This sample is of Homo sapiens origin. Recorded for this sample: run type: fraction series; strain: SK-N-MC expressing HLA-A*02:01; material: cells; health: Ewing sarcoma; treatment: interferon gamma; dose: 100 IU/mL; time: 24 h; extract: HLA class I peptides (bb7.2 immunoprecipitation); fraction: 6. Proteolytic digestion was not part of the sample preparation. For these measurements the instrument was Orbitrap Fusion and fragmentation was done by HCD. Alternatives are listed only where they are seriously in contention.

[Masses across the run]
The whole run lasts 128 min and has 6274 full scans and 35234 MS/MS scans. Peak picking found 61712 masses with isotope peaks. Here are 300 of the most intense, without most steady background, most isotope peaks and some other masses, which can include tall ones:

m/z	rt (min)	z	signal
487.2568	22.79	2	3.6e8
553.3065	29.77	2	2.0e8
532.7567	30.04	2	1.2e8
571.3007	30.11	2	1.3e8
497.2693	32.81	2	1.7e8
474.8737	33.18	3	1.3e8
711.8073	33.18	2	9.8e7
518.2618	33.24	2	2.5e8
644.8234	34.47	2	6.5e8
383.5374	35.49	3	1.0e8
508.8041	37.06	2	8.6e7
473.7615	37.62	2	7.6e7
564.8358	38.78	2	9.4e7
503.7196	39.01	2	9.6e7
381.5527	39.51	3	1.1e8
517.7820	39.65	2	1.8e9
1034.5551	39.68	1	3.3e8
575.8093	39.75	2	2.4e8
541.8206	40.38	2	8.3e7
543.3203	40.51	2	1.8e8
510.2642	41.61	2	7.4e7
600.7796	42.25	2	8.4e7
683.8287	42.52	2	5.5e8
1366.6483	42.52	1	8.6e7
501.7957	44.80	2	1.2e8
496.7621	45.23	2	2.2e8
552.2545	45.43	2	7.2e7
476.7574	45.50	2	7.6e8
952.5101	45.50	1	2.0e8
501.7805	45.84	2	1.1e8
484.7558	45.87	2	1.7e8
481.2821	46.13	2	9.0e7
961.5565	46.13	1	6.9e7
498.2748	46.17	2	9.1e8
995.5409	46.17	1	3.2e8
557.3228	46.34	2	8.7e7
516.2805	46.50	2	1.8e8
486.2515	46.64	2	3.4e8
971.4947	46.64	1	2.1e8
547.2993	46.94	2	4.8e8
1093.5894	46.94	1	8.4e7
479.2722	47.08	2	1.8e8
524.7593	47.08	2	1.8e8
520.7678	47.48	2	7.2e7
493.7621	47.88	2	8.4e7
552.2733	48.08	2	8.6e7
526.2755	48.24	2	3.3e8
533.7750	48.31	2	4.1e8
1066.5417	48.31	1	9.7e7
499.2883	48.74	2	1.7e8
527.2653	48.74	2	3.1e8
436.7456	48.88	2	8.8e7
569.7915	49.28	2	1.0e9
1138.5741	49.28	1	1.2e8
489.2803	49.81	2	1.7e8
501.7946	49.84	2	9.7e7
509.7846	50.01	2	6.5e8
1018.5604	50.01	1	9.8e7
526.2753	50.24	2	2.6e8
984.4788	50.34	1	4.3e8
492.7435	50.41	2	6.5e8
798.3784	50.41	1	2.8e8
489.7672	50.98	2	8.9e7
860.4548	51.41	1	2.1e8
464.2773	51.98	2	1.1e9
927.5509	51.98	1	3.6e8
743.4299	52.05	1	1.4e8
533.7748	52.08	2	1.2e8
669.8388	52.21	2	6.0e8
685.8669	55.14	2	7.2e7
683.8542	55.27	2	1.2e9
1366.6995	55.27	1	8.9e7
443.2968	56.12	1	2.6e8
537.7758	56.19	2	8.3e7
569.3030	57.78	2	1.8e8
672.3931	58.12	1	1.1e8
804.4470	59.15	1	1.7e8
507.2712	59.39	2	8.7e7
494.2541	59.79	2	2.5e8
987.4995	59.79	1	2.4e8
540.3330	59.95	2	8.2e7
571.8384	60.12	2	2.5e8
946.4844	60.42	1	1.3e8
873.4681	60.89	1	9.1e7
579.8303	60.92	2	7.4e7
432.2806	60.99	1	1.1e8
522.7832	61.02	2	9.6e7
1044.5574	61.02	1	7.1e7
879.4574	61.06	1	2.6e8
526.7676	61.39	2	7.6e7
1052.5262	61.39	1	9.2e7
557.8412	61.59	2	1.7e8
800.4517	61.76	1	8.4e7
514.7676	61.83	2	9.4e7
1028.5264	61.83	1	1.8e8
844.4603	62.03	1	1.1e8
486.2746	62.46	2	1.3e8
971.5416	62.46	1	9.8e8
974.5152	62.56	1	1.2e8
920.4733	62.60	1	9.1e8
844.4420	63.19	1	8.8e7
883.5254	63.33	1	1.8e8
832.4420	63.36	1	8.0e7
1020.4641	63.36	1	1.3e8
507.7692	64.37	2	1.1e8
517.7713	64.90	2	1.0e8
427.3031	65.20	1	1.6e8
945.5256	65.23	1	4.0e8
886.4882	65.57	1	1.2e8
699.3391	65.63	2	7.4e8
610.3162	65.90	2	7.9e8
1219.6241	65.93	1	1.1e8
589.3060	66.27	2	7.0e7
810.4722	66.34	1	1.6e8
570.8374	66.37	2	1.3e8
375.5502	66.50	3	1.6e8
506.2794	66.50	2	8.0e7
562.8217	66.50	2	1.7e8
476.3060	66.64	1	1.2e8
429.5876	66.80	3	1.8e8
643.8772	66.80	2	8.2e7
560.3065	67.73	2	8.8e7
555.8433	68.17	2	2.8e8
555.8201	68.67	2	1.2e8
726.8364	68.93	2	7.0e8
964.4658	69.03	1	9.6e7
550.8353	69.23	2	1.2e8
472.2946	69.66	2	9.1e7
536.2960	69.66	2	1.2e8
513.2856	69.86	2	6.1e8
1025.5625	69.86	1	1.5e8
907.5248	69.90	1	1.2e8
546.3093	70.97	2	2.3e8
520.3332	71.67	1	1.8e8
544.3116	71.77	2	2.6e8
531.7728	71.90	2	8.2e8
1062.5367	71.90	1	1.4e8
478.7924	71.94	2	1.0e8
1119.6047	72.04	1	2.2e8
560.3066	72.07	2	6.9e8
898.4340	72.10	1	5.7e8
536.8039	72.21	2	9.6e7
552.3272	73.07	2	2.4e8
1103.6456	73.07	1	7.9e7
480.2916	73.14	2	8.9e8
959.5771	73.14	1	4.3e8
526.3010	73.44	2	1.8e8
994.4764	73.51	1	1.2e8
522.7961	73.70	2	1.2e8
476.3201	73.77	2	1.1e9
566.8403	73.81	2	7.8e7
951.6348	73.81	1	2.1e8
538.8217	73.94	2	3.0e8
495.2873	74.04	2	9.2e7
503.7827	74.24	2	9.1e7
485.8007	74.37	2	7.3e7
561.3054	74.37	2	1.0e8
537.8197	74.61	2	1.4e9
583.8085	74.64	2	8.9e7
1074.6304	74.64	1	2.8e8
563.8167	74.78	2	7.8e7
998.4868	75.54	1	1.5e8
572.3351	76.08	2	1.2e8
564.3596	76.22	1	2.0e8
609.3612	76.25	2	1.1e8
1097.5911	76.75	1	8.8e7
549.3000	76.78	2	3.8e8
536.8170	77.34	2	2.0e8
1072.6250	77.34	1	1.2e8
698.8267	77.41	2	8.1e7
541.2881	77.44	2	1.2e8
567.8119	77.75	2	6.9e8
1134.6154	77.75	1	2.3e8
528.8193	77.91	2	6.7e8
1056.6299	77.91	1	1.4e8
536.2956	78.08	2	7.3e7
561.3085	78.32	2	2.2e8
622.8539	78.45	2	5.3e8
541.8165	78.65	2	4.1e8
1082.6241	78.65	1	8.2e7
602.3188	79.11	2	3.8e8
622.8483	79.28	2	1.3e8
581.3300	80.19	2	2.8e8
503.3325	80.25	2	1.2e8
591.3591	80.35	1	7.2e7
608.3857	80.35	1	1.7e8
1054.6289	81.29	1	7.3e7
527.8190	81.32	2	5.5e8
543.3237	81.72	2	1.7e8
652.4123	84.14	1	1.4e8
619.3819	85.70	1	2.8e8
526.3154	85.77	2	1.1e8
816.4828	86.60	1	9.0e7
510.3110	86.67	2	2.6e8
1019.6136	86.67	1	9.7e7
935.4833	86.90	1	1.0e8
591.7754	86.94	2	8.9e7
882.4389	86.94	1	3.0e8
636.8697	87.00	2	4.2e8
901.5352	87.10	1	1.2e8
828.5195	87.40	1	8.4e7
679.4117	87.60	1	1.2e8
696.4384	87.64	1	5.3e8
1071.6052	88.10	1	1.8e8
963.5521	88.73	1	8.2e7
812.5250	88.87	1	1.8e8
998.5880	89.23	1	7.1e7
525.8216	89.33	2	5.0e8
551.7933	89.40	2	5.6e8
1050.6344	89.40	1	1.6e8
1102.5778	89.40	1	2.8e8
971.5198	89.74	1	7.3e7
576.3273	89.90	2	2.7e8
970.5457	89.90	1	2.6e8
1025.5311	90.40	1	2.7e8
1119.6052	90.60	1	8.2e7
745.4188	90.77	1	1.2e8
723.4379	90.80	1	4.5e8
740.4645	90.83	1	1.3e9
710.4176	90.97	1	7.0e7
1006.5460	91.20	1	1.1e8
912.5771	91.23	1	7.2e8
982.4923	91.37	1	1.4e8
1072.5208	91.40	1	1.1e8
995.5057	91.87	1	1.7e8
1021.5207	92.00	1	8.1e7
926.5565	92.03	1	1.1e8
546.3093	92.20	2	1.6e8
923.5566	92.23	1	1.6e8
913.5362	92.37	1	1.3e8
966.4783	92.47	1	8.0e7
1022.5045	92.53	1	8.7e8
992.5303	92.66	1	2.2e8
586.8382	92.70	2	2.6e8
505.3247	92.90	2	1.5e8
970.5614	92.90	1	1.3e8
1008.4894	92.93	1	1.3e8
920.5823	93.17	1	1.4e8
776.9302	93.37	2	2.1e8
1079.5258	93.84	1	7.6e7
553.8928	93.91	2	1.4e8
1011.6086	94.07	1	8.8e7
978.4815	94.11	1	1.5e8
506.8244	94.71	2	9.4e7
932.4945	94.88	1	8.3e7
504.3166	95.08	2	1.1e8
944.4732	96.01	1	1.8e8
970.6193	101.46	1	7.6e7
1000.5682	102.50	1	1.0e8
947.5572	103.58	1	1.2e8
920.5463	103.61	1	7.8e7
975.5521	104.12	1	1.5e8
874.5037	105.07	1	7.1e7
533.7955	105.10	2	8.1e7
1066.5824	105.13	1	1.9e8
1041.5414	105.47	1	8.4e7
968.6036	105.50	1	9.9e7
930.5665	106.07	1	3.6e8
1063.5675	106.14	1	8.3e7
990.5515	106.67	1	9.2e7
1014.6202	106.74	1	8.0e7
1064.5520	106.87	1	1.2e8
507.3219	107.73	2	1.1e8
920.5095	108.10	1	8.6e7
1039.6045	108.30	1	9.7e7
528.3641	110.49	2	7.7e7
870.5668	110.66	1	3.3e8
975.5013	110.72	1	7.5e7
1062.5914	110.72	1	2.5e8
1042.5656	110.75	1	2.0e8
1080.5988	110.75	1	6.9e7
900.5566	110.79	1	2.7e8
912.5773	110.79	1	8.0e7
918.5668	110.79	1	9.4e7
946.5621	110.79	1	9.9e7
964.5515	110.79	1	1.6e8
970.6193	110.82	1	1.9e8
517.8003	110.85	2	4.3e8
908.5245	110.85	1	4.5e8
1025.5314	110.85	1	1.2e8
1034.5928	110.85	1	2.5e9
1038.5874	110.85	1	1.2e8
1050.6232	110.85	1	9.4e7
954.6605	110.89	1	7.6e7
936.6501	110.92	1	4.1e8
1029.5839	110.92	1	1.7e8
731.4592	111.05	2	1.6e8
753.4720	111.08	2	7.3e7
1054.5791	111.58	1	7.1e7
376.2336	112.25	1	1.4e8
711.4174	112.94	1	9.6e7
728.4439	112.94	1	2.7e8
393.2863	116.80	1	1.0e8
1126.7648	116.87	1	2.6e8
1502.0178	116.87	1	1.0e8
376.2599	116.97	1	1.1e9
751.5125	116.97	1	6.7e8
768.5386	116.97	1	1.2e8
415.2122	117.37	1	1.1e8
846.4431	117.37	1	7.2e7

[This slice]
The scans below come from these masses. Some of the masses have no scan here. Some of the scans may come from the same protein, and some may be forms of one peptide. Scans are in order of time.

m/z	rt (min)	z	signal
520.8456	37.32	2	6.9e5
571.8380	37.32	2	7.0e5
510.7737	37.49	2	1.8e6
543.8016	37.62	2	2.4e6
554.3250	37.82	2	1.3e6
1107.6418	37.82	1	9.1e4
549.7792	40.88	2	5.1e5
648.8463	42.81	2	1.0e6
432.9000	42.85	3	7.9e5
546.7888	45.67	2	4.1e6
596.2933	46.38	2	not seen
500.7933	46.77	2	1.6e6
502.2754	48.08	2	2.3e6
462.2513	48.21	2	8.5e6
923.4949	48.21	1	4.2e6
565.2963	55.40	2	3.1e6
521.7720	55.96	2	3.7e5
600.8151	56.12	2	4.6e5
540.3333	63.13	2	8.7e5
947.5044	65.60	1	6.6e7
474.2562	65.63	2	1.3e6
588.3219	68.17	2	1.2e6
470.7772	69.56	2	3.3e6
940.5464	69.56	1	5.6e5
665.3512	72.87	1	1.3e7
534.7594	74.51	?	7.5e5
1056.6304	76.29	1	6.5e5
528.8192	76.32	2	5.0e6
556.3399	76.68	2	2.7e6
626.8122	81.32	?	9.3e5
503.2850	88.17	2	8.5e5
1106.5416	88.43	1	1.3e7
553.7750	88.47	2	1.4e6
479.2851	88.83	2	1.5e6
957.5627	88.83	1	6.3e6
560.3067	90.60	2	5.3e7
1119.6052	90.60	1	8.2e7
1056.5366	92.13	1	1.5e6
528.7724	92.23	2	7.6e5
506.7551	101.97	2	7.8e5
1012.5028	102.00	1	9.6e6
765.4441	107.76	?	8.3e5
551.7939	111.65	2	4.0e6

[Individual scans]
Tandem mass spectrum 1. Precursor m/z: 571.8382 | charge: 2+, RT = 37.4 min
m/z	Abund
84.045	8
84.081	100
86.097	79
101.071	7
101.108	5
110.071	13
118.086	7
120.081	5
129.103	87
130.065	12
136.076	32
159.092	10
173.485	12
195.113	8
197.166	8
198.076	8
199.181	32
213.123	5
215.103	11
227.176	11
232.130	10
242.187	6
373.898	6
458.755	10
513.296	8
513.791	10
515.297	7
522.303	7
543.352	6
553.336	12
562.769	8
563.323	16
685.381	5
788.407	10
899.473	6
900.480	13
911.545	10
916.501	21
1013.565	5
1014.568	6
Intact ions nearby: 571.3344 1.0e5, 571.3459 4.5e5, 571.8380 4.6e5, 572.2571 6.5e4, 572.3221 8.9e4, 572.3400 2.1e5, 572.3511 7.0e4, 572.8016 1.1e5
Interpretation: LLKKNWQNV (very high)
From: Large ribosomal subunit protein uL1 (RPL10A, P62906)
Assigned peaks: 84.045: immonium Q-NH3; 84.081: immonium K-NH3; 86.097: immonium L/I; 101.071: immonium Q; 101.108: immonium K; 118.086: y1; 159.092: immonium W; 199.181: a2; 215.103: y2-NH3; 227.176: b2; 232.130: y2; 242.187: b4^2; 458.755: y7^2; 513.296: b8^2; 515.297: y8^2; 563.323: precursor-NH3^2; 788.407: y6; 899.473: y7-NH3; 911.545: b7; 916.501: y7

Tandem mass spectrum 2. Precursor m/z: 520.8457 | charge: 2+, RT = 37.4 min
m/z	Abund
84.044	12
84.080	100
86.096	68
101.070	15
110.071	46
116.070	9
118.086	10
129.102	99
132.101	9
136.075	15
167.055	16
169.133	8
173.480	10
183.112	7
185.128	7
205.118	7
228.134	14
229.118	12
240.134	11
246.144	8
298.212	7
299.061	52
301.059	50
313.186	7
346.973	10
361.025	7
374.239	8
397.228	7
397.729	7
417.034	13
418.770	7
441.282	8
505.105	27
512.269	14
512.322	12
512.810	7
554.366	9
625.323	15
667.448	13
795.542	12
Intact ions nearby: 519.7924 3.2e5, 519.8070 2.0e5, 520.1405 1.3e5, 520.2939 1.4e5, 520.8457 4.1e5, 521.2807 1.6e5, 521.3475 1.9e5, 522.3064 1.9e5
Interpretation: KQAIILKQV (very high)
From: Cytoplasmic dynein 2 heavy chain 1 (DYNC2H1, Q8NCM8)
Assigned peaks: 84.044: immonium Q-NH3; 84.080: immonium K-NH3; 86.096: immonium L/I; 101.070: immonium Q; 118.086: y1; 228.134: y2-H2O; 229.118: y2-NH3; 240.134: b2-NH3; 246.144: y2; 298.212: internal AII; 313.186: internal QAI; 374.239: y3; 441.282: b4; 554.366: b5; 667.448: b6; 795.542: b7

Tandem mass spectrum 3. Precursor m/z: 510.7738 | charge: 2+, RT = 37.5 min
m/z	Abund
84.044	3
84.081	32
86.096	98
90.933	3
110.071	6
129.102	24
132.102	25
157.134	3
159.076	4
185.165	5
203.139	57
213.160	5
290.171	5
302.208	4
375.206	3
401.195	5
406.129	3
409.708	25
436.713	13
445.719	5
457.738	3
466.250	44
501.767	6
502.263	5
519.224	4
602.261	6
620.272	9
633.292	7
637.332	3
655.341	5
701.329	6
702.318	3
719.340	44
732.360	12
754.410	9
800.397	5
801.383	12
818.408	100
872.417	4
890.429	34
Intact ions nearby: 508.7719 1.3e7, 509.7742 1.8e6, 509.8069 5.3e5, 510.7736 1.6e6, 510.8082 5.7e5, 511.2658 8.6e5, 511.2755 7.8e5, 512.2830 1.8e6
Interpretation: KM(ox)QDTVVLA (very high)
From: Liprin-beta-1 (PPFIBP1, Q86W92)
Assigned peaks: 84.044: immonium Q-NH3; 84.081: immonium K-NH3; 86.096: immonium L/I; 185.165: internal VL-CO; 203.139: y2; 213.160: internal VL; 302.208: y3; 401.195: b7-NH3^2; 409.708: b7^2; 457.738: b8-NH3^2; 466.250: b8^2; 501.767: precursor-H2O^2; 502.263: precursor-NH3^2; 519.224: b4; 602.261: b5-H2O; 620.272: b5; 655.341: b6-CH4SO; 701.329: b6-H2O; 702.318: b6-NH3; 719.340: b6; 754.410: b7-CH4SO; 800.397: b7-H2O; 801.383: b7-NH3; 818.408: b7
Probable co-eluting peptide: KVM(ox)EEVSAI/2 at m/z 511.27, with 132.102: y1; 290.171: y3; 375.206: b3; 633.292: b5; 732.360: b6; 890.429: b8

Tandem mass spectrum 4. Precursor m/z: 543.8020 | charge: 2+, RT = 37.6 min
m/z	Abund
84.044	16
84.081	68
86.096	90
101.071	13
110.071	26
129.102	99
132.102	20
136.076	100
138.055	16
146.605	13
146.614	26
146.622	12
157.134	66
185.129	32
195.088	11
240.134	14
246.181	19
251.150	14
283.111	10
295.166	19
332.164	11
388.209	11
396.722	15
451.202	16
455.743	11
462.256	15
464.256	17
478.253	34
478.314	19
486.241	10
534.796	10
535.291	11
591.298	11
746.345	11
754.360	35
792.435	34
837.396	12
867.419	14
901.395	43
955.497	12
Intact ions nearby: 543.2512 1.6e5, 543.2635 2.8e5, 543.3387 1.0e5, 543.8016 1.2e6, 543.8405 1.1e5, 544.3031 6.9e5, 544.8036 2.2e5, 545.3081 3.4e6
Interpretation: KVLHGEQYL (very high)
From: Peroxisomal multifunctional enzyme type 2 (HSD17B4, P51659)
Assigned peaks: 84.044: immonium E-H2O; 84.081: immonium K-NH3; 86.096: immonium L/I; 101.071: immonium Q; 110.071: immonium H; 132.102: y1; 136.076: immonium Y; 295.166: y2; 388.209: b7-NH3^2; 396.722: b7^2; 478.253: b8^2; 478.314: b4; 534.796: precursor-H2O^2; 535.291: precursor-NH3^2; 746.345: y6; 792.435: b7; 955.497: b8
Probable co-eluting peptide: ALM(ox)YESEKV/2 at m/z 543.26, with 185.129: b2; 246.181: y2; 332.164: b3; 462.256: y4; 591.298: y5; 754.360: y6; 901.395: y7

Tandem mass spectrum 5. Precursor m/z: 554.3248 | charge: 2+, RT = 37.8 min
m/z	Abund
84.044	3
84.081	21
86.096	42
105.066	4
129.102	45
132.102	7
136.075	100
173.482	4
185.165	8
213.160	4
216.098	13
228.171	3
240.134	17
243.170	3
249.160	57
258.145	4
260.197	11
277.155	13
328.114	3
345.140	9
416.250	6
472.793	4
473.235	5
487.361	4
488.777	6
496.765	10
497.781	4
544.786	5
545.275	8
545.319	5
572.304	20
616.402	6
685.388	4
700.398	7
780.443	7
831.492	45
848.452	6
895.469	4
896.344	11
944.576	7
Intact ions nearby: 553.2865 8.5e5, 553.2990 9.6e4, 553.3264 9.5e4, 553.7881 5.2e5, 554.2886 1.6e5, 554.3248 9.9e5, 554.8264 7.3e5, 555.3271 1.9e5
Interpretation: YLSQEKVKL (very high)
From: Tetratricopeptide repeat protein 21B (TTC21B, Q7Z4L5)
Assigned peaks: 84.044: immonium E-H2O; 84.081: immonium K-NH3; 86.096: immonium L/I; 132.102: y1; 136.075: immonium Y; 216.098: internal SQ; 228.171: internal KV; 240.134: internal EK-H2O; 243.170: y2-NH3; 249.160: a2; 258.145: internal EK; 260.197: y2; 277.155: b2; 345.140: internal SQE; 416.250: y7^2; 472.793: y8^2; 473.235: internal SQEK; 487.361: y4; 488.777: b8^2; 545.319: precursor-H2O^2; 616.402: y5; 831.492: y7; 848.452: b7; 944.576: y8

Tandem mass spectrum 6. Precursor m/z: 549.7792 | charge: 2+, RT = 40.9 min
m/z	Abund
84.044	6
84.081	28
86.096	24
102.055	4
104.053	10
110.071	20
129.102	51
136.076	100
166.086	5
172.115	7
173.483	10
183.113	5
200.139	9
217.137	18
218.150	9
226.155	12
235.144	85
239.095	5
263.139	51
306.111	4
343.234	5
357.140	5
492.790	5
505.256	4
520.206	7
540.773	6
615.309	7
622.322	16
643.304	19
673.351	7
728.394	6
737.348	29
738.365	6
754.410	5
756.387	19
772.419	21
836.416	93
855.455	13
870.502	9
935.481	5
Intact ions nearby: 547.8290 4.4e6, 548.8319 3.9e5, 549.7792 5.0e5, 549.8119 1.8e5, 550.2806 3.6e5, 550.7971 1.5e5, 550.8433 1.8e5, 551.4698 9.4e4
Interpretation: YVVDTGM(ox)VKA (very high)
From: ATP-dependent RNA helicase DHX33 (DHX33, Q9H6R0)
Assigned peaks: 84.081: immonium K-NH3; 104.053: immonium M; 136.076: immonium Y; 200.139: y2-H2O; 218.150: y2; 235.144: a2; 263.139: b2; 306.111: internal TGM(ox); 505.256: b9^2; 540.773: precursor-H2O^2; 622.322: y6; 673.351: y7-CH4SO; 737.348: y7; 772.419: y8-CH4SO; 836.416: y8; 935.481: y9

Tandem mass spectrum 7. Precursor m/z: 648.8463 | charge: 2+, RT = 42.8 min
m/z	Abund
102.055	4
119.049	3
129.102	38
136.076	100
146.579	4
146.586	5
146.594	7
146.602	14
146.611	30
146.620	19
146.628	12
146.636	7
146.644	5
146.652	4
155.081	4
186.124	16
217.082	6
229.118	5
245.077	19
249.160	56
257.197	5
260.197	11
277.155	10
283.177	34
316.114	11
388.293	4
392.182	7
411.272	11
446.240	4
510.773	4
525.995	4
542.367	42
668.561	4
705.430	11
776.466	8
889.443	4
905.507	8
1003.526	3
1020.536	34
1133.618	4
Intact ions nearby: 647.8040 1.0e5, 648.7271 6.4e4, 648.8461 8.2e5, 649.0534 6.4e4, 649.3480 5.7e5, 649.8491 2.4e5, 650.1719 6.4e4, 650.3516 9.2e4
Interpretation: YLDEAYPGKKL (very high)
From: Glutathione S-transferase omega-1 (GSTO1, P78417)
Assigned peaks: 102.055: immonium E; 136.076: immonium Y; 155.081: internal PG; 186.124: internal GK; 217.082: internal DE-CO; 229.118: internal LD; 245.077: internal DE; 249.160: a2; 257.197: internal KK; 260.197: y2; 277.155: b2; 283.177: internal PGK; 316.114: internal DEA; 388.293: y3; 392.182: b3; 411.272: internal PGKK; 446.240: internal YPGK; 510.773: y9^2; 542.367: y5; 705.430: y6; 776.466: y7; 905.507: y8; 1020.536: y9; 1133.618: y10

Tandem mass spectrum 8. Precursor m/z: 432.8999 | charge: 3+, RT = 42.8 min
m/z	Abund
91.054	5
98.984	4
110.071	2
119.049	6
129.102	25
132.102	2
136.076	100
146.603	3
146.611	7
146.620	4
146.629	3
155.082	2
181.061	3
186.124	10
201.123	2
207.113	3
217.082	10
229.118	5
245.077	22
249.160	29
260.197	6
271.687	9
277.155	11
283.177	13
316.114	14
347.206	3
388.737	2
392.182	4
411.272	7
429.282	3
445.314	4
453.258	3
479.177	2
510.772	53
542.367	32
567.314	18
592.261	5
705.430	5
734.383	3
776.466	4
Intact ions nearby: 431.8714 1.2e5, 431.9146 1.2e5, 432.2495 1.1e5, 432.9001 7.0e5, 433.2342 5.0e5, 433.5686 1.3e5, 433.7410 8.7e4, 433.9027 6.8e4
The same neutral mass as scan 7, at another charge and at about the same time. The peaks in common include that scan's b2, b3, y2, y5, y6, y7 and y9^2.
Interpretation: YLDEAYPGKKL (very high)
From: Glutathione S-transferase omega-1 (GSTO1, P78417)
Assigned peaks: 132.102: y1; 136.076: immonium Y; 155.082: internal PG; 186.124: internal GK; 201.123: internal LD-CO; 217.082: internal DE-CO; 229.118: internal LD; 245.077: internal DE; 249.160: a2; 260.197: y2; 271.687: y5^2; 277.155: b2; 283.177: internal PGK; 316.114: internal DEA; 388.737: y7^2; 392.182: b3; 411.272: internal PGKK; 445.314: y4; 453.258: y8^2; 479.177: internal DEAY; 510.772: y9^2; 542.367: y5; 567.314: y10^2; 592.261: b5; 705.430: y6; 776.466: y7

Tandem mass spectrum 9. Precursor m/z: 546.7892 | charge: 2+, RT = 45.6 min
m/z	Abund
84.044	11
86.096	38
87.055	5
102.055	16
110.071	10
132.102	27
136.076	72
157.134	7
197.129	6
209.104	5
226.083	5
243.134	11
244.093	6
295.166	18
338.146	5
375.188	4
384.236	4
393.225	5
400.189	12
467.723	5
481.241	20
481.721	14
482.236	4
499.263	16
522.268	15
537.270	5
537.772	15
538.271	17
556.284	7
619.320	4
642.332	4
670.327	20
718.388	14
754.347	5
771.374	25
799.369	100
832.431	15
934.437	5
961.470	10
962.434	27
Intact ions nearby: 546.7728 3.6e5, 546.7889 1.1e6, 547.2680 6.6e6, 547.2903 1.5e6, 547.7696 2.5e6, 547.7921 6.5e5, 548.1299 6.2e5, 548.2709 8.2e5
Interpretation: ALAHEPVNEL (very high)
From: Tetratricopeptide repeat protein 21B (TTC21B, Q7Z4L5)
Assigned peaks: 84.044: immonium E-H2O; 86.096: immonium L/I; 87.055: immonium N; 102.055: immonium E; 110.071: immonium H; 132.102: y1; 157.134: a2; 243.134: y2-H2O; 338.146: internal AHE; 375.188: y3; 393.225: b4; 481.241: b9^2; 522.268: b5; 538.271: precursor-NH3^2; 619.320: b6; 718.388: b7; 832.431: b8; 961.470: b9
Probable co-eluting peptide: RLNDGNEYL/2 at m/z 547.27, with 295.166: y2; 384.236: b3; 499.263: b4; 556.284: b5; 670.327: b6; 799.369: b7; 962.434: b8

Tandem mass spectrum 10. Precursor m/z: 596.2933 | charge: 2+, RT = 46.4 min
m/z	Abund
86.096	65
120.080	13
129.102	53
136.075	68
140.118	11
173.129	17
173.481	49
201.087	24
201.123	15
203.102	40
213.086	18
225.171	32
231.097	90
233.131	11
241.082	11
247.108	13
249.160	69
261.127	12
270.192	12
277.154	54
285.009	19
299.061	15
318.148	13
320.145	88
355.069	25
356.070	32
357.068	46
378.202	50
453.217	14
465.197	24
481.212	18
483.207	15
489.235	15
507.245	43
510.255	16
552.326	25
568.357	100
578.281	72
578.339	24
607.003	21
Interpretation: unidentified

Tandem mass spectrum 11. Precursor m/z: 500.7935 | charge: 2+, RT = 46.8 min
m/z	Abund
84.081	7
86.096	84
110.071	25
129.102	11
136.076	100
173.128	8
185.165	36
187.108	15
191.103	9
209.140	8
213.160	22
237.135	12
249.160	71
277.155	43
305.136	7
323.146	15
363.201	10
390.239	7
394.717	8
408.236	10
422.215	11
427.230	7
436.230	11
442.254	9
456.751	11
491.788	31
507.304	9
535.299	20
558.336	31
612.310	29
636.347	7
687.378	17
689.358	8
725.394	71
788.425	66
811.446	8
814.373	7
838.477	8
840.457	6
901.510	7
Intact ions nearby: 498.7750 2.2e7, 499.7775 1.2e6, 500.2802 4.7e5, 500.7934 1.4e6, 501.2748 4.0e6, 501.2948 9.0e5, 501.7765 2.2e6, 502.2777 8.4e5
Interpretation: VLTEGLNRV (very high)
From: Solute carrier family 12 member 7 (SLC12A7, Q9Y666)
Assigned peaks: 86.096: immonium L/I; 185.165: a2; 213.160: b2; 394.717: y7^2; 442.254: b8^2; 491.788: precursor-H2O^2; 558.336: y5; 687.378: y6; 788.425: y7; 901.510: y8
Probable co-eluting peptide: YLIGQHVTA/2 at m/z 501.27, with 191.103: y2; 277.155: b2; 390.239: b3; 427.230: y4; 612.310: y6; 725.394: y7; 811.446: b7; 838.477: y8

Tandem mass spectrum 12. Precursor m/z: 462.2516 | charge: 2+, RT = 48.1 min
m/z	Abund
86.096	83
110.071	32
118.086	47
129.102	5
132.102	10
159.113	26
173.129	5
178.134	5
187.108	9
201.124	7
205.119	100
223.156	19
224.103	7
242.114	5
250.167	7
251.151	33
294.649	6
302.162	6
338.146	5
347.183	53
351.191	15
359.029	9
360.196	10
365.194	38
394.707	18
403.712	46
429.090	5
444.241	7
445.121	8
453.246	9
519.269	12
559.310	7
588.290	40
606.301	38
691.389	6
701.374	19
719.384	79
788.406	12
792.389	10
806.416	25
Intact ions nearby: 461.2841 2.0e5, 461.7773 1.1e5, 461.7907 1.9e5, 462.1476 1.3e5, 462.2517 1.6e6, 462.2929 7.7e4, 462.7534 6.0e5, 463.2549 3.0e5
Interpretation: HLNPGSISV (very high)
From: Ewing's tumor-associated antigen 1 (ETAA1, Q9NY74)
Assigned peaks: 86.096: immonium L/I; 110.071: immonium H; 118.086: y1; 173.129: internal SI-CO; 187.108: y2-H2O; 201.124: internal SI; 205.119: y2; 223.156: a2; 224.103: internal PGS-H2O; 242.114: internal PGS; 251.151: b2; 294.649: b6-H2O^2; 347.183: b3-H2O; 351.191: b7-H2O^2; 360.196: b7^2; 365.194: b3; 394.707: b8-H2O^2; 403.712: b8^2; 453.246: precursor-H2O^2; 519.269: b5; 559.310: y6; 588.290: b6-H2O; 606.301: b6; 691.389: a7; 701.374: b7-H2O; 719.384: b7; 788.406: b8-H2O; 806.416: b8

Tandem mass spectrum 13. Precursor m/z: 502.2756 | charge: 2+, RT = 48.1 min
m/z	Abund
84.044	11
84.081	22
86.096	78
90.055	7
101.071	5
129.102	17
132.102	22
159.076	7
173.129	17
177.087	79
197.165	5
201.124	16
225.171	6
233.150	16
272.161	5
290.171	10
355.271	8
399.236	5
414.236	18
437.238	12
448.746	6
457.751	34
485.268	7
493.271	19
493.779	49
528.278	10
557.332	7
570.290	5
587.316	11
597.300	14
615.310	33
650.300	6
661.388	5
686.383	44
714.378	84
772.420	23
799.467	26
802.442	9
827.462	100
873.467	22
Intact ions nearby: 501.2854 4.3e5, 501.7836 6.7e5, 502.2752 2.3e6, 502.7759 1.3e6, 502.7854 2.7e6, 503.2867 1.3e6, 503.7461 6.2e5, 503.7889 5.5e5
Interpretation: RLEESVLSA (very high)
From: Cytoplasmic dynein 2 heavy chain 1 (DYNC2H1, Q8NCM8)
Assigned peaks: 84.044: immonium E-H2O; 86.096: immonium L/I; 90.055: y1; 159.076: y2-H2O; 173.129: internal LS-CO; 177.087: y2; 201.124: internal LS; 272.161: y3-H2O; 290.171: y3; 399.236: b3; 414.236: b7^2; 448.746: b8-H2O^2; 457.751: b8^2; 493.271: precursor-H2O^2; 528.278: b4; 587.316: a5; 597.300: b5-H2O; 615.310: b5; 686.383: a6; 714.378: b6; 799.467: a7; 827.462: b7

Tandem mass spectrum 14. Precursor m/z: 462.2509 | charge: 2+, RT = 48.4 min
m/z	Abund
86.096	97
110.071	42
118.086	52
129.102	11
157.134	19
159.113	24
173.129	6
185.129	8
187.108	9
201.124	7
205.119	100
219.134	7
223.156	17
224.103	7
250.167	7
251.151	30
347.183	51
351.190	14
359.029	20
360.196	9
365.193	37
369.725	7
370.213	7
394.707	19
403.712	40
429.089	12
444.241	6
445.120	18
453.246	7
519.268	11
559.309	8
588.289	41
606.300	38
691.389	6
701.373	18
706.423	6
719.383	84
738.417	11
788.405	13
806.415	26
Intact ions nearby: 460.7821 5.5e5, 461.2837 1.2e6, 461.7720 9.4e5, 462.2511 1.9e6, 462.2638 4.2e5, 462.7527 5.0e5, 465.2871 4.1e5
The same precursor as scan 12 and at about the same time. Recurring here: scan 12's b6, b7, b7^2, b8, b8^2, y1, y2 and y6.
Interpretation: HLNPGSISV (very high)
From: Ewing's tumor-associated antigen 1 (ETAA1, Q9NY74)
Assigned peaks: 86.096: immonium L/I; 110.071: immonium H; 118.086: y1; 173.129: internal SI-CO; 187.108: y2-H2O; 201.124: internal SI; 205.119: y2; 223.156: a2; 251.151: b2; 347.183: b3-H2O; 351.190: b7-H2O^2; 360.196: b7^2; 365.193: b3; 394.707: b8-H2O^2; 403.712: b8^2; 453.246: precursor-H2O^2; 519.268: b5; 559.309: y6; 588.289: b6-H2O; 606.300: b6; 691.389: a7; 701.373: b7-H2O; 719.383: b7; 788.405: b8-H2O; 806.415: b8

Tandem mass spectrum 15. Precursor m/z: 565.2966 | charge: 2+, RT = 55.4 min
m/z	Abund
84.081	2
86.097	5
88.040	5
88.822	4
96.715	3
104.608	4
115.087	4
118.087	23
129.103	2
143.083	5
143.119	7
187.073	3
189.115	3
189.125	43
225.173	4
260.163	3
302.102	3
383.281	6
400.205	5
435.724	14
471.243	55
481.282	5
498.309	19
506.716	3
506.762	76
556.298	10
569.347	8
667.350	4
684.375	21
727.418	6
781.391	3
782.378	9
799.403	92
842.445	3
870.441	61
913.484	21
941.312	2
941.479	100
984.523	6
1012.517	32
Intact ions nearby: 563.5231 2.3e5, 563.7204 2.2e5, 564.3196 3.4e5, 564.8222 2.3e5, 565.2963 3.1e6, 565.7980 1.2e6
Interpretation: RLLDADDAAAV (very high)
From: Tribbles homolog 1 (TRIB1, Q96RU8)
Assigned peaks: 86.097: immonium L/I; 88.040: immonium D; 115.087: internal AA-CO; 118.087: y1; 143.083: internal AA; 187.073: internal DA; 189.125: y2; 260.163: y3; 302.102: internal DAD; 383.281: b3; 400.205: b7^2; 435.724: b8^2; 471.243: b9^2; 481.282: b4-NH3; 498.309: b4; 506.762: b10^2; 556.298: precursor-H2O^2; 569.347: b5; 667.350: b6-NH3; 684.375: b6; 781.391: b7-H2O; 782.378: b7-NH3; 799.403: b7; 842.445: a8; 870.441: b8; 913.484: a9; 941.479: b9; 984.523: a10; 1012.517: b10

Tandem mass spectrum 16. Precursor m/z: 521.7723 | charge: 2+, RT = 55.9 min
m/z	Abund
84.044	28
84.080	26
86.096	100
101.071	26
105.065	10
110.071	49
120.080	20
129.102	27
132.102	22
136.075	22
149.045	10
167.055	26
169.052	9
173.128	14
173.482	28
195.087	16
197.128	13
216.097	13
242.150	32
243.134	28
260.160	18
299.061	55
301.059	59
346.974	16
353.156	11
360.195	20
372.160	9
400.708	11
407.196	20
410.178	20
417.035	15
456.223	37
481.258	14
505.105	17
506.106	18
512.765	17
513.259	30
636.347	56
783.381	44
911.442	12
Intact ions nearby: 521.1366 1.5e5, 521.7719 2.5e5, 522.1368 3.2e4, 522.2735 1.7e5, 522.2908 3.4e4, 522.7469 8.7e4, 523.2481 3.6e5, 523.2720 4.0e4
Interpretation: SQHGLLM(ox)QL (very high)
From: Exportin-7 (XPO7, Q9UIA9)
Assigned peaks: 84.044: immonium Q-NH3; 86.096: immonium L/I; 101.071: immonium Q; 110.071: immonium H; 132.102: y1; 195.087: internal HG; 216.097: b2; 242.150: y2-H2O; 243.134: y2-NH3; 260.160: y2; 353.156: b3; 407.196: y3; 410.178: b4; 456.223: b8^2; 512.765: precursor-H2O^2; 513.259: precursor-NH3^2; 636.347: b6; 783.381: b7; 911.442: b8

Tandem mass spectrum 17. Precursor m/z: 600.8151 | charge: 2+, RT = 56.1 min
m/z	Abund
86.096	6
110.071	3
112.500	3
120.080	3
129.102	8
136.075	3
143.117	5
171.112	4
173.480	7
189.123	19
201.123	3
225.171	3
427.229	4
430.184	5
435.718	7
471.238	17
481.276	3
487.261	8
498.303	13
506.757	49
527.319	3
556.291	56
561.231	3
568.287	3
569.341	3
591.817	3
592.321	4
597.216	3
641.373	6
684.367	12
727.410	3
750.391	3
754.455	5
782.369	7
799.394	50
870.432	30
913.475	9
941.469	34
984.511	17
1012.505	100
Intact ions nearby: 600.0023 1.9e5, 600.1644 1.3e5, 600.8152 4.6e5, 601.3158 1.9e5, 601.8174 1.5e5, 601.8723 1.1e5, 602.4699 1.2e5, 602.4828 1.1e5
Against scan 15, this peptide measures about 71.04 Da heavier. The peaks in common include that scan's b6, b7, b8, b8^2, b9, b9^2, b10 and b10^2. Shifted by that mass: that scan's y1 to 189.123 (y2 here).
Interpretation: RLLDADDAAAVA (very high)
From: Tribbles homolog 1 (TRIB1, Q96RU8)
Assigned peaks: 86.096: immonium L/I; 171.112: y2-H2O; 189.123: y2; 435.718: b8^2; 471.238: b9^2; 481.276: b4-NH3; 498.303: b4; 506.757: b10^2; 556.291: b11^2; 569.341: b5; 684.367: b6; 782.369: b7-NH3; 799.394: b7; 870.432: b8; 913.475: a9; 941.469: b9; 984.511: a10; 1012.505: b10

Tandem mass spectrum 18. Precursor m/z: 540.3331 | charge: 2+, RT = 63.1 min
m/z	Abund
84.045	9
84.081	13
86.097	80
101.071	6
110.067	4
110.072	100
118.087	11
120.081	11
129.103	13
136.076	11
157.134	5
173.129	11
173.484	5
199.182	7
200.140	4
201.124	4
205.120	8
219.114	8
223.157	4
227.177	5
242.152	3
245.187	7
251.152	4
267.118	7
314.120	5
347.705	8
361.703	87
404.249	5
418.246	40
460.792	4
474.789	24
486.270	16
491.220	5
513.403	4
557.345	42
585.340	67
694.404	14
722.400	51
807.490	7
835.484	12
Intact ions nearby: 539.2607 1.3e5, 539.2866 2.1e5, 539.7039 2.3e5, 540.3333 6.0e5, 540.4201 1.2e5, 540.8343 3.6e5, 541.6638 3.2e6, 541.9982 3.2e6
Interpretation: RLESVHIIL (high)
From: Exportin-7 (XPO7, Q9UIA9)
Assigned peaks: 84.045: immonium E-H2O; 86.097: immonium L/I; 110.072: immonium H; 223.157: internal HI-CO; 227.177: y2-H2O; 245.187: y2; 251.152: internal HI; 361.703: b6^2; 418.246: b7^2; 474.789: b8^2; 486.270: b4; 557.345: a5; 585.340: b5; 694.404: a6; 722.400: b6; 807.490: a7; 835.484: b7

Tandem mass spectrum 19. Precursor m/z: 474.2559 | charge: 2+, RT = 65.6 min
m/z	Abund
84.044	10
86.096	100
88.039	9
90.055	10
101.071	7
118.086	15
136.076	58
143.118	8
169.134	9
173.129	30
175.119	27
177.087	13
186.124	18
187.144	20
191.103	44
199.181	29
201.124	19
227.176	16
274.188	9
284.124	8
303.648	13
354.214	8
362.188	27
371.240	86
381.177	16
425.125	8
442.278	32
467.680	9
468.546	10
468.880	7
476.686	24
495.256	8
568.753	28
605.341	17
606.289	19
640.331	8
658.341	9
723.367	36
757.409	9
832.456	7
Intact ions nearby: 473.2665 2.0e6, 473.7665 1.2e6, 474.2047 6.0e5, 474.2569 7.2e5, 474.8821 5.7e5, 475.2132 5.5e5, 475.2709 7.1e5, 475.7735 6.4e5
Interpretation: SLADGTIVTA (high)
From: Nuclear receptor coactivator 3 (NCOA3, Q9Y6Q9)
Assigned peaks: 86.096: immonium L/I; 88.039: immonium D; 90.055: y1; 173.129: a2; 191.103: y2; 201.124: b2; 640.331: b7-H2O; 658.341: b7; 757.409: b8

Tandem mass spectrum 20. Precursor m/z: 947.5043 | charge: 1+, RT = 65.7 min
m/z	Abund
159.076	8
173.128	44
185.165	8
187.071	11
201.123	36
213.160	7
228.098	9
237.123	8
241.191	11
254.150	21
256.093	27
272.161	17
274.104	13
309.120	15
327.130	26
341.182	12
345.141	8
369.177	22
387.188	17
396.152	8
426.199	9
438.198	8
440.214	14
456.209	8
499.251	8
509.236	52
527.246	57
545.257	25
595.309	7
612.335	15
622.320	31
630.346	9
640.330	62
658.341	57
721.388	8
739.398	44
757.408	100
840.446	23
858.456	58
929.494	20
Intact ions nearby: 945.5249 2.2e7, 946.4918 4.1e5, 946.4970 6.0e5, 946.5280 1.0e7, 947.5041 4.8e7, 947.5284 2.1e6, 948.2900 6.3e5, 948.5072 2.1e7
The same neutral mass as scan 19, at another charge and at about the same time. The peaks in common include that scan's b2, b7 and b8.
Interpretation: SLADGTIVTA (very high)
From: Nuclear receptor coactivator 3 (NCOA3, Q9Y6Q9)
Assigned peaks: 159.076: internal GT; 173.128: a2; 185.165: internal IV-CO; 187.071: internal AD; 201.123: b2; 213.160: internal IV; 256.093: internal DGT-H2O; 272.161: b3; 274.104: internal DGT; 345.141: internal ADGT; 387.188: b4; 426.199: b5-H2O; 527.246: b6-H2O; 545.257: b6; 630.346: a7; 640.330: b7-H2O; 658.341: b7; 739.398: b8-H2O; 757.408: b8; 840.446: b9-H2O; 858.456: b9; 929.494: precursor-H2O

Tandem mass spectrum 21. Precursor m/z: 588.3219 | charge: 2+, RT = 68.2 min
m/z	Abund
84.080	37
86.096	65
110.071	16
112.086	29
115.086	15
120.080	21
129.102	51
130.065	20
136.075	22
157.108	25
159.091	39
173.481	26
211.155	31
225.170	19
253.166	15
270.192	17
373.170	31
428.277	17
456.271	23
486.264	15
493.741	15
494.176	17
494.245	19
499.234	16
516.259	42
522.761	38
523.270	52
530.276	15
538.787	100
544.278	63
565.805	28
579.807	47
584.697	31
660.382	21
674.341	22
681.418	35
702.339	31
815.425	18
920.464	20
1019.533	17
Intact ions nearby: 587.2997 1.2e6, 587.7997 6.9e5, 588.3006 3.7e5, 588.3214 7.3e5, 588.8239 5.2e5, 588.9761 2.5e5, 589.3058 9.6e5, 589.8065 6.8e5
Interpretation: RVMEWLRSV (very high)
From: Liprin-beta-1 (PPFIBP1, Q86W92) (or a close relative)
Assigned peaks: 86.096: immonium L/I; 112.086: immonium R-NH3; 159.091: immonium W; 456.271: internal WLR; 486.264: b7^2; 499.234: b4-NH3; 516.259: b4; 579.807: precursor-NH3^2; 660.382: y5; 674.341: a5; 702.339: b5; 815.425: b6; 920.464: y7; 1019.533: y8

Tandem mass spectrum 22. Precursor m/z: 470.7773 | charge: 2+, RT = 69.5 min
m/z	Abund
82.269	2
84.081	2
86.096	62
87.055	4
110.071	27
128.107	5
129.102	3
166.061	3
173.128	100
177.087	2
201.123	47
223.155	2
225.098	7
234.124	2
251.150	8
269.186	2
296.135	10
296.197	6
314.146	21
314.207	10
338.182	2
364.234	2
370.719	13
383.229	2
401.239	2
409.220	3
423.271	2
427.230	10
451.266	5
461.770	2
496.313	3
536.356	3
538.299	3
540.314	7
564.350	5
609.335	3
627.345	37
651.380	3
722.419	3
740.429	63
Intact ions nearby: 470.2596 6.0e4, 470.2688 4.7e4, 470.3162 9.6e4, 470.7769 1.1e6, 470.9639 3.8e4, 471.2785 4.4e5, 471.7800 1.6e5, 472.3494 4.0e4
Interpretation: SLLSLHLGT (very high)
From: C-C motif chemokine 26 (CCL26, Q9Y258)
Assigned peaks: 86.096: immonium L/I; 110.071: immonium H; 173.128: a2; 177.087: y2; 201.123: b2; 223.155: internal LH-CO; 251.150: internal LH; 296.197: b3-H2O; 314.207: b3; 338.182: internal SLH; 364.234: internal LHL; 370.719: y7^2; 383.229: b4-H2O; 401.239: b4; 409.220: y4-H2O; 427.230: y4; 451.266: internal LSLH; 461.770: precursor-H2O^2; 496.313: b5-H2O; 540.314: y5; 609.335: y6-H2O; 627.345: y6; 651.380: b6; 722.419: y7-H2O; 740.429: y7

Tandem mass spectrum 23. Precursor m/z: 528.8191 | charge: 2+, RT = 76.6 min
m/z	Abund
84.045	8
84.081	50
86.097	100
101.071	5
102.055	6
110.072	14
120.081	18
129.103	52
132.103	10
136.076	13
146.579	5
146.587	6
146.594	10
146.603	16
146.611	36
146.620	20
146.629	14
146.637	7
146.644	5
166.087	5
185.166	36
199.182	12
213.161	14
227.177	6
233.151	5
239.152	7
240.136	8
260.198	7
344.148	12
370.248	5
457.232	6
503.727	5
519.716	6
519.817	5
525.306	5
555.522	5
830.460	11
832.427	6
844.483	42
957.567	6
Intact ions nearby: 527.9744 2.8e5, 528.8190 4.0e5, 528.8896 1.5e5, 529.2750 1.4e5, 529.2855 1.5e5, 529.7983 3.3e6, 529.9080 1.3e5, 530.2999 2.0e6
Interpretation: VIDDLIQKL (very high)
From: Cytoplasmic dynein 2 heavy chain 1 (DYNC2H1, Q8NCM8)
Assigned peaks: 84.045: immonium Q-NH3; 84.081: immonium K-NH3; 86.097: immonium L/I; 101.071: immonium Q; 132.103: y1; 185.166: a2; 213.161: b2; 260.198: y2; 344.148: internal IDD; 370.248: y3-H2O; 457.232: internal IDDL; 519.817: precursor-H2O^2; 844.483: y7; 957.567: y8

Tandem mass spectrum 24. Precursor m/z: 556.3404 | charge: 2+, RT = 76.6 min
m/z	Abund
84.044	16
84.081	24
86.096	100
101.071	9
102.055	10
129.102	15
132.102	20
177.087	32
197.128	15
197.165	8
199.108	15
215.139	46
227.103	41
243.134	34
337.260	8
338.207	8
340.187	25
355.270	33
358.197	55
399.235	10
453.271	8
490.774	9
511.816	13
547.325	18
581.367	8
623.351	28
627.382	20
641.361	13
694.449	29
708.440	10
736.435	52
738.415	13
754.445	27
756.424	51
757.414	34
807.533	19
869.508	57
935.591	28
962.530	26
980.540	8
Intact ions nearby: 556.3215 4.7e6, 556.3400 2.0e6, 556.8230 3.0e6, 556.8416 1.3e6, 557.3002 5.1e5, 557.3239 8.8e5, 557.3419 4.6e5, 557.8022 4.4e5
Interpretation: KLLPEILQSA (very high)
From: Transmembrane protein 135 (TMEM135, Q86UB9)
Assigned peaks: 84.044: immonium E-H2O; 84.081: immonium K-NH3; 86.096: immonium L/I; 101.071: immonium Q; 102.055: immonium E; 177.087: y2; 337.260: b3-H2O; 340.187: internal LPE; 355.270: b3; 453.271: internal LLPE; 511.816: b9^2; 581.367: b5; 694.449: b6; 757.414: y7; 807.533: b7; 935.591: b8

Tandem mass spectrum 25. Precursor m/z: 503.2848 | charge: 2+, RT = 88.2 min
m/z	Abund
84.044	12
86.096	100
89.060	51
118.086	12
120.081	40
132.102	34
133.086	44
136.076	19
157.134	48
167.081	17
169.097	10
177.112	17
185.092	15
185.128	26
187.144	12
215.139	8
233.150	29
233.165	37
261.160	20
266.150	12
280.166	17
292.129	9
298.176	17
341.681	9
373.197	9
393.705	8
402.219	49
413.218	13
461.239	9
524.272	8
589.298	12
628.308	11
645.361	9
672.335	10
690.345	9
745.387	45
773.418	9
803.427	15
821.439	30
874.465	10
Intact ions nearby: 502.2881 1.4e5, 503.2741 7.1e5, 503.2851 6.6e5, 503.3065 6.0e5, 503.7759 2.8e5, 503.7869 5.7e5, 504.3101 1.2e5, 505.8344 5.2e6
Interpretation: ALPSLYQTL (very high)
From: Cytoplasmic dynein 2 heavy chain 1 (DYNC2H1, Q8NCM8)
Assigned peaks: 84.044: immonium Q-NH3; 86.096: immonium L/I; 132.102: y1; 136.076: immonium Y; 157.134: a2; 185.128: b2; 215.139: y2-H2O; 233.150: y2; 280.166: internal LPS-H2O; 298.176: internal LPS; 461.239: internal PSLY; 524.272: y4; 589.298: internal PSLYQ; 645.361: b6; 690.345: internal PSLYQT; 773.418: b7; 803.427: y7-H2O; 821.439: y7; 874.465: b8

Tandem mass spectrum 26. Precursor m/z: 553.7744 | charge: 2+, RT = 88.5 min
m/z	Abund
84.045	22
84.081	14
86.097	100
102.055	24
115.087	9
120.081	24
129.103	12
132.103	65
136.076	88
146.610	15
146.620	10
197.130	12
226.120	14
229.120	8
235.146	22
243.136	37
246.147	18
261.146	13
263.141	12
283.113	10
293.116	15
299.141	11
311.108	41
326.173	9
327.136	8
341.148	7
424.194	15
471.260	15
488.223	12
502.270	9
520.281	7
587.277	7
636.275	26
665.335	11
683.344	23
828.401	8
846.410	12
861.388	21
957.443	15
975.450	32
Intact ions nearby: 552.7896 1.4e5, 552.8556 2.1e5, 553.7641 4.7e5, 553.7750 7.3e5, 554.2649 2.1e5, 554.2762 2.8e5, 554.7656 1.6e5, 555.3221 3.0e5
Interpretation: YVGSIYYEL (very high)
From: Poly(U)-binding-splicing factor PUF60 (PUF60, Q9UHX1)
Assigned peaks: 84.045: immonium E-H2O; 86.097: immonium L/I; 102.055: immonium E; 132.103: y1; 136.076: immonium Y; 235.146: a2; 243.136: y2-H2O; 261.146: y2; 263.141: b2; 293.116: internal YE; 299.141: internal YY-CO; 327.136: internal YY; 502.270: b5-H2O; 520.281: b5; 587.277: y4; 665.335: b6-H2O; 683.344: b6; 828.401: b7-H2O; 846.410: b7; 957.443: b8-H2O; 975.450: b8

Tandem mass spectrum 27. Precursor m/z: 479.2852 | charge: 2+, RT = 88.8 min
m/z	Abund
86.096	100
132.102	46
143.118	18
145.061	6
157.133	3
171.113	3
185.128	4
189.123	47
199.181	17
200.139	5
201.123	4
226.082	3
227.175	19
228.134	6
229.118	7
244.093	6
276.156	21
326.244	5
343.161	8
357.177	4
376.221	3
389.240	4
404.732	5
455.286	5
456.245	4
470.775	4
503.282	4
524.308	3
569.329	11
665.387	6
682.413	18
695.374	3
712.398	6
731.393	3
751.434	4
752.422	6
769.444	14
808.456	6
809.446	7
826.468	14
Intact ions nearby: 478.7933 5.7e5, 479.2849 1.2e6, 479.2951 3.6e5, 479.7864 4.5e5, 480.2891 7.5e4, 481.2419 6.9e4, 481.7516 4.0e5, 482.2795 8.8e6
Interpretation: LLVENISGL (very high)
From: Protein mono-ADP-ribosyltransferase PARP14 (PARP14, Q460N5)
Assigned peaks: 86.096: immonium L/I; 132.102: y1; 145.061: internal SG; 171.113: y2-H2O; 189.123: y2; 199.181: a2; 200.139: internal NI-CO; 201.123: internal IS; 226.082: internal EN-H2O; 227.175: b2; 228.134: internal NI; 229.118: internal VE; 244.093: internal EN; 276.156: y3; 326.244: b3; 343.161: internal VEN; 357.177: internal ENI; 389.240: y4; 455.286: b4; 456.245: internal LVEN; 470.775: precursor-NH3^2; 503.282: y5; 569.329: b5; 665.387: b6-NH3; 682.413: b6; 731.393: y7; 751.434: b7-H2O; 752.422: b7-NH3; 769.444: b7; 808.456: b8-H2O; 809.446: b8-NH3; 826.468: b8

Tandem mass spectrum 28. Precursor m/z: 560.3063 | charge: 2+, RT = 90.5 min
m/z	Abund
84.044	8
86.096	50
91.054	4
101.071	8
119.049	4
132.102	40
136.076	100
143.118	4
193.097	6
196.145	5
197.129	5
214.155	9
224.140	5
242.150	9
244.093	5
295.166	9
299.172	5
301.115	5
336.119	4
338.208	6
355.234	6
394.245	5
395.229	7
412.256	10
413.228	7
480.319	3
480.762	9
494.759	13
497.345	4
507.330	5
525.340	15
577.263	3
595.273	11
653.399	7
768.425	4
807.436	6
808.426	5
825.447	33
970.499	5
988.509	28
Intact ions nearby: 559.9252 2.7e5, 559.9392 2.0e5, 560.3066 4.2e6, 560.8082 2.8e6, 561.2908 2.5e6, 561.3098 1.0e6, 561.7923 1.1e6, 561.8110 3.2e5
Interpretation: QLIGIQDGYL (very high)
From: Eukaryotic translation initiation factor 5A-1 (EIF5A, P63241) (or a close relative)
Assigned peaks: 84.044: immonium Q-NH3; 86.096: immonium L/I; 101.071: a1; 132.102: y1; 136.076: immonium Y; 214.155: a2; 224.140: b2-H2O; 242.150: b2; 244.093: internal QD; 295.166: y2; 299.172: internal GIQ; 301.115: internal QDG; 336.119: internal DGY; 338.208: b3-NH3; 355.234: b3; 394.245: b4-H2O; 395.229: b4-NH3; 412.256: b4; 497.345: a5; 507.330: b5-H2O; 525.340: b5; 577.263: y5-H2O; 595.273: y5; 653.399: b6; 768.425: b7; 807.436: b8-H2O; 808.426: b8-NH3; 825.447: b8; 970.499: b9-H2O; 988.509: b9

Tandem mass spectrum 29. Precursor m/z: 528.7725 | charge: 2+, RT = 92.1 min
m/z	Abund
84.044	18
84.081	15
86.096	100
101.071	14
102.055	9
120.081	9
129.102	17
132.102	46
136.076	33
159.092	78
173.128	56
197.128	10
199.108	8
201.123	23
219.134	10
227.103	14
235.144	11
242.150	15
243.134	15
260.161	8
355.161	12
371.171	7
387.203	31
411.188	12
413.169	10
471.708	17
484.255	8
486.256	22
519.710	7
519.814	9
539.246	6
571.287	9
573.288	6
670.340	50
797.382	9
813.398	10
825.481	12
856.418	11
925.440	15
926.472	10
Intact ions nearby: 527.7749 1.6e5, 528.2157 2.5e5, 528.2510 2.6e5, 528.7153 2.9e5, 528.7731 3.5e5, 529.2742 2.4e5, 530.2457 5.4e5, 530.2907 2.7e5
Interpretation: SLWPSPEQL (very high)
From: Large ribosomal subunit protein mL64 (GADD45GIP1, Q8TAE8)
Assigned peaks: 84.044: immonium E-H2O; 86.096: immonium L/I; 101.071: immonium Q; 102.055: immonium E; 132.102: y1; 159.092: immonium W; 173.128: a2; 199.108: internal PE-CO; 201.123: b2; 227.103: internal PE; 242.150: y2-H2O; 243.134: y2-NH3; 260.161: y2; 355.161: internal PEQ; 371.171: internal WPS; 387.203: b3; 411.188: internal PSPE; 484.255: b4; 486.256: y4; 539.246: internal PSPEQ; 571.287: b5; 573.288: y5; 670.340: y6; 797.382: b7; 856.418: y7; 925.440: b8

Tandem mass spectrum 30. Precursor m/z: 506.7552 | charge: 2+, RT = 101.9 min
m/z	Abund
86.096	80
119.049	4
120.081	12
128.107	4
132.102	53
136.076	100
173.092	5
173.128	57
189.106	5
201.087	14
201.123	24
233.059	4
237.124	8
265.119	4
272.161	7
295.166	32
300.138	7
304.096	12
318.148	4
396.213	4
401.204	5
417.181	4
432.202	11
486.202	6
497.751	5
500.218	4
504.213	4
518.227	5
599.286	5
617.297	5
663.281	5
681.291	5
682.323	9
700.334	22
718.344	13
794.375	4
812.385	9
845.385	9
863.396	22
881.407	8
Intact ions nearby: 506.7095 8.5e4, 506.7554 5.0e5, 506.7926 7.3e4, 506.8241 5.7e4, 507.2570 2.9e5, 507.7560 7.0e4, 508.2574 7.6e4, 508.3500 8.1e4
Interpretation: SIAECLTYL (very high)
From: DNA damage-binding protein 1 (DDB1, Q16531)
Assigned peaks: 86.096: immonium L/I; 132.102: y1; 136.076: immonium Y; 173.092: internal AE-CO; 173.128: a2; 201.087: internal AE; 201.123: b2; 233.059: internal EC; 237.124: internal TY-CO; 265.119: internal TY; 272.161: b3; 295.166: y2; 300.138: internal CLT-H2O; 304.096: internal AEC; 318.148: internal CLT; 396.213: y3; 401.204: b4; 417.181: internal IAEC; 486.202: b5-H2O; 497.751: precursor-H2O^2; 504.213: b5; 599.286: b6-H2O; 617.297: b6; 700.334: b7-H2O; 718.344: b7; 794.375: y7-H2O; 812.385: y7; 863.396: b8-H2O; 881.407: b8

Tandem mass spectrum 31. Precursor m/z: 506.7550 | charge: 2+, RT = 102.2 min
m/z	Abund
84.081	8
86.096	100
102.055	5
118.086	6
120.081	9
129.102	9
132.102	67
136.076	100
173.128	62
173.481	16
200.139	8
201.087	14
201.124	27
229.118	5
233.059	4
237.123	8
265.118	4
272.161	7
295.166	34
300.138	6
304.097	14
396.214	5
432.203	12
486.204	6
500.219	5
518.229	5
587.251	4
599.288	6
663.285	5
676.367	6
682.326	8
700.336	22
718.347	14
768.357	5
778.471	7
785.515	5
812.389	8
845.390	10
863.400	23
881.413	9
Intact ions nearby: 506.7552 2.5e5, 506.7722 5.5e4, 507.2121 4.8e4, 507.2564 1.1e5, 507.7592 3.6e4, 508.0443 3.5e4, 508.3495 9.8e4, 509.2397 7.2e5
Same precursor as scan 30 and at about the same time. Recurring here: scan 30's b2, b3, b7, b8, y1, y2, y3 and y7.
Interpretation: SIAECLTYL (very high)
From: DNA damage-binding protein 1 (DDB1, Q16531)
Assigned peaks: 86.096: immonium L/I; 102.055: immonium E; 132.102: y1; 136.076: immonium Y; 173.128: a2; 201.087: internal AE; 201.124: b2; 233.059: internal EC; 237.123: internal TY-CO; 265.118: internal TY; 272.161: b3; 295.166: y2; 304.097: internal AEC; 396.214: y3; 486.204: b5-H2O; 599.288: b6-H2O; 700.336: b7-H2O; 718.347: b7; 812.389: y7; 863.400: b8-H2O; 881.413: b8

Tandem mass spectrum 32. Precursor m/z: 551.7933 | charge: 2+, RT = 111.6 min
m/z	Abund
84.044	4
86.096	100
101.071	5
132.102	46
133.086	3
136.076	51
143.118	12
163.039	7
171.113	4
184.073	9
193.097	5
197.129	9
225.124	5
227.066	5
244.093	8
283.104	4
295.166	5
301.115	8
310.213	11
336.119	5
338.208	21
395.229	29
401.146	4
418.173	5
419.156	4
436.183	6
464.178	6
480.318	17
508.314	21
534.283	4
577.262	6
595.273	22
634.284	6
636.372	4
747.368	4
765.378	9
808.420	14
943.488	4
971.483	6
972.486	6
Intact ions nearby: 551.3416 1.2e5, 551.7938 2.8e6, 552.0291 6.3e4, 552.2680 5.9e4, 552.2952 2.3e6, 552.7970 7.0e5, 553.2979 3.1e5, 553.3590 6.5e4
Relative to scan 28, the neutral mass is about 17.03 Da lighter. Shared peaks include that scan's y1, y2 and y5. Moved by the same mass: that scan's b2 to 225.124, b3 to 338.208, b4 to 395.229, b5 to 508.314, b6 to 636.372.
Interpretation: (pyro)-QLIGIQDGYL (very high)
From: Eukaryotic translation initiation factor 5A-1 (EIF5A, P63241) (or a close relative)
Assigned peaks: 84.044: a1; 86.096: immonium L/I; 101.071: immonium Q; 132.102: y1; 136.076: immonium Y; 143.118: internal IG-CO; 171.113: internal IG; 197.129: a2; 225.124: b2; 244.093: internal QD; 295.166: y2; 301.115: internal QDG; 310.213: a3; 336.119: internal DGY; 338.208: b3; 395.229: b4; 464.178: internal QDGY; 480.318: a5; 508.314: b5; 577.262: y5-H2O; 595.273: y5; 636.372: b6; 747.368: y7-H2O; 765.378: y7; 808.420: b8; 943.488: a9; 971.483: b9; 972.486: b9 13C

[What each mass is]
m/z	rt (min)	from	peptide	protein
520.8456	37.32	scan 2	KQAIILKQV	DYNC2H1
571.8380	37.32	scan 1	LLKKNWQNV	RPL10A
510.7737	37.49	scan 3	KM(ox)QDTVVLA	PPFIBP1
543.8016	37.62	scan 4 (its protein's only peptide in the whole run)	KVLHGEQYL	HSD17B4 (rests on one peptide)
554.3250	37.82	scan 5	YLSQEKVKL	TTC21B
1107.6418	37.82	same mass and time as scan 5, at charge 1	YLSQEKVKL	TTC21B
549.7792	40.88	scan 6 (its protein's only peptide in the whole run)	YVVDTGM(ox)VKA	DHX33 (rests on one peptide)
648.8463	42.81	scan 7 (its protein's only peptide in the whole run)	YLDEAYPGKKL	GSTO1 (rests on one peptide)
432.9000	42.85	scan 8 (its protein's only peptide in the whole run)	YLDEAYPGKKL	GSTO1 (rests on one peptide)
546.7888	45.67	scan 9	ALAHEPVNEL	TTC21B
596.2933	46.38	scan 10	unassigned	-
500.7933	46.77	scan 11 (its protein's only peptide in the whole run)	VLTEGLNRV	SLC12A7 (rests on one peptide)
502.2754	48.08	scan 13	RLEESVLSA	DYNC2H1
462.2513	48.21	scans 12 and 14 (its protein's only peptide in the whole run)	HLNPGSISV	ETAA1 (rests on one peptide)
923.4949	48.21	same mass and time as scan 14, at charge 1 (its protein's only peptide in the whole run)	HLNPGSISV	ETAA1 (rests on one peptide)
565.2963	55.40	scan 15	RLLDADDAAAV	TRIB1
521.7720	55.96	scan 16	SQHGLLM(ox)QL	XPO7
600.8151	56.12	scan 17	RLLDADDAAAVA	TRIB1
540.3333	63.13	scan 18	RLESVHIIL	XPO7
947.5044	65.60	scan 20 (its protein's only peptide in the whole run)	SLADGTIVTA	NCOA3 (rests on one peptide)
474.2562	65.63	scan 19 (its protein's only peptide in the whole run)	SLADGTIVTA	NCOA3 (rests on one peptide)
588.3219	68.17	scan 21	RVMEWLRSV	PPFIBP1 (or a close relative)
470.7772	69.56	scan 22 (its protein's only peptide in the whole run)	SLLSLHLGT	CCL26 (rests on one peptide)
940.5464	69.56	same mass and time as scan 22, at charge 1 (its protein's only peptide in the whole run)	SLLSLHLGT	CCL26 (rests on one peptide)
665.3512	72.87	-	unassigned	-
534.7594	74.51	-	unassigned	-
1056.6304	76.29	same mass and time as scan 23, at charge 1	VIDDLIQKL	DYNC2H1
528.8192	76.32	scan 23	VIDDLIQKL	DYNC2H1
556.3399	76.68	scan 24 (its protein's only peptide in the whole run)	KLLPEILQSA	TMEM135 (rests on one peptide)
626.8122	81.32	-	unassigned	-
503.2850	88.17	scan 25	ALPSLYQTL	DYNC2H1
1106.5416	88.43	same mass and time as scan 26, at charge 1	YVGSIYYEL	PUF60
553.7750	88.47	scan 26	YVGSIYYEL	PUF60
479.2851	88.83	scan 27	LLVENISGL	PARP14
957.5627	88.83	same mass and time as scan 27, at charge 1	LLVENISGL	PARP14
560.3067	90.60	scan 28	QLIGIQDGYL	EIF5A (or a close relative)
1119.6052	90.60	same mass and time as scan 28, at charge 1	QLIGIQDGYL	EIF5A (or a close relative)
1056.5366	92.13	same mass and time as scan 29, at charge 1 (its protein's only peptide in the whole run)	SLWPSPEQL	GADD45GIP1 (rests on one peptide)
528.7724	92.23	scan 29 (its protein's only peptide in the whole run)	SLWPSPEQL	GADD45GIP1 (rests on one peptide)
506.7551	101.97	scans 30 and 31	SIAECLTYL	DDB1
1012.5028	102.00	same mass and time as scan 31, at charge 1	SIAECLTYL	DDB1
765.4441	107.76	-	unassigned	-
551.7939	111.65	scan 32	(pyro)-QLIGIQDGYL	EIF5A (or a close relative)

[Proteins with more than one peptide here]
- Scans 2, 13, 23 and 25: 4 peptides of Cytoplasmic dynein 2 heavy chain 1 (DYNC2H1, Q8NCM8). These scans cover residues 612-620, 918-926, 1745-1753 and 3632-3640 of its 4307 residues.
- Scans 3 and 21: 2 peptides of Liprin-beta-1 (PPFIBP1, Q86W92). These scans cover residues 338-346 and 811-819 of its 1011 residues. 1 of the peptides could also come from a close relative.
- Scans 5 and 9: 2 peptides of Tetratricopeptide repeat protein 21B (TTC21B, Q7Z4L5). These scans cover residues 536-544 and 815-824 of its 1316 residues.
- Scans 15 and 17: 2 peptides of Tribbles homolog 1 (TRIB1, Q96RU8). These scans cover residues 33-44 of its 372 residues.
- Scans 16 and 18: 2 peptides of Exportin-7 (XPO7, Q9UIA9). These scans cover residues 211-219 and 417-425 of its 1087 residues.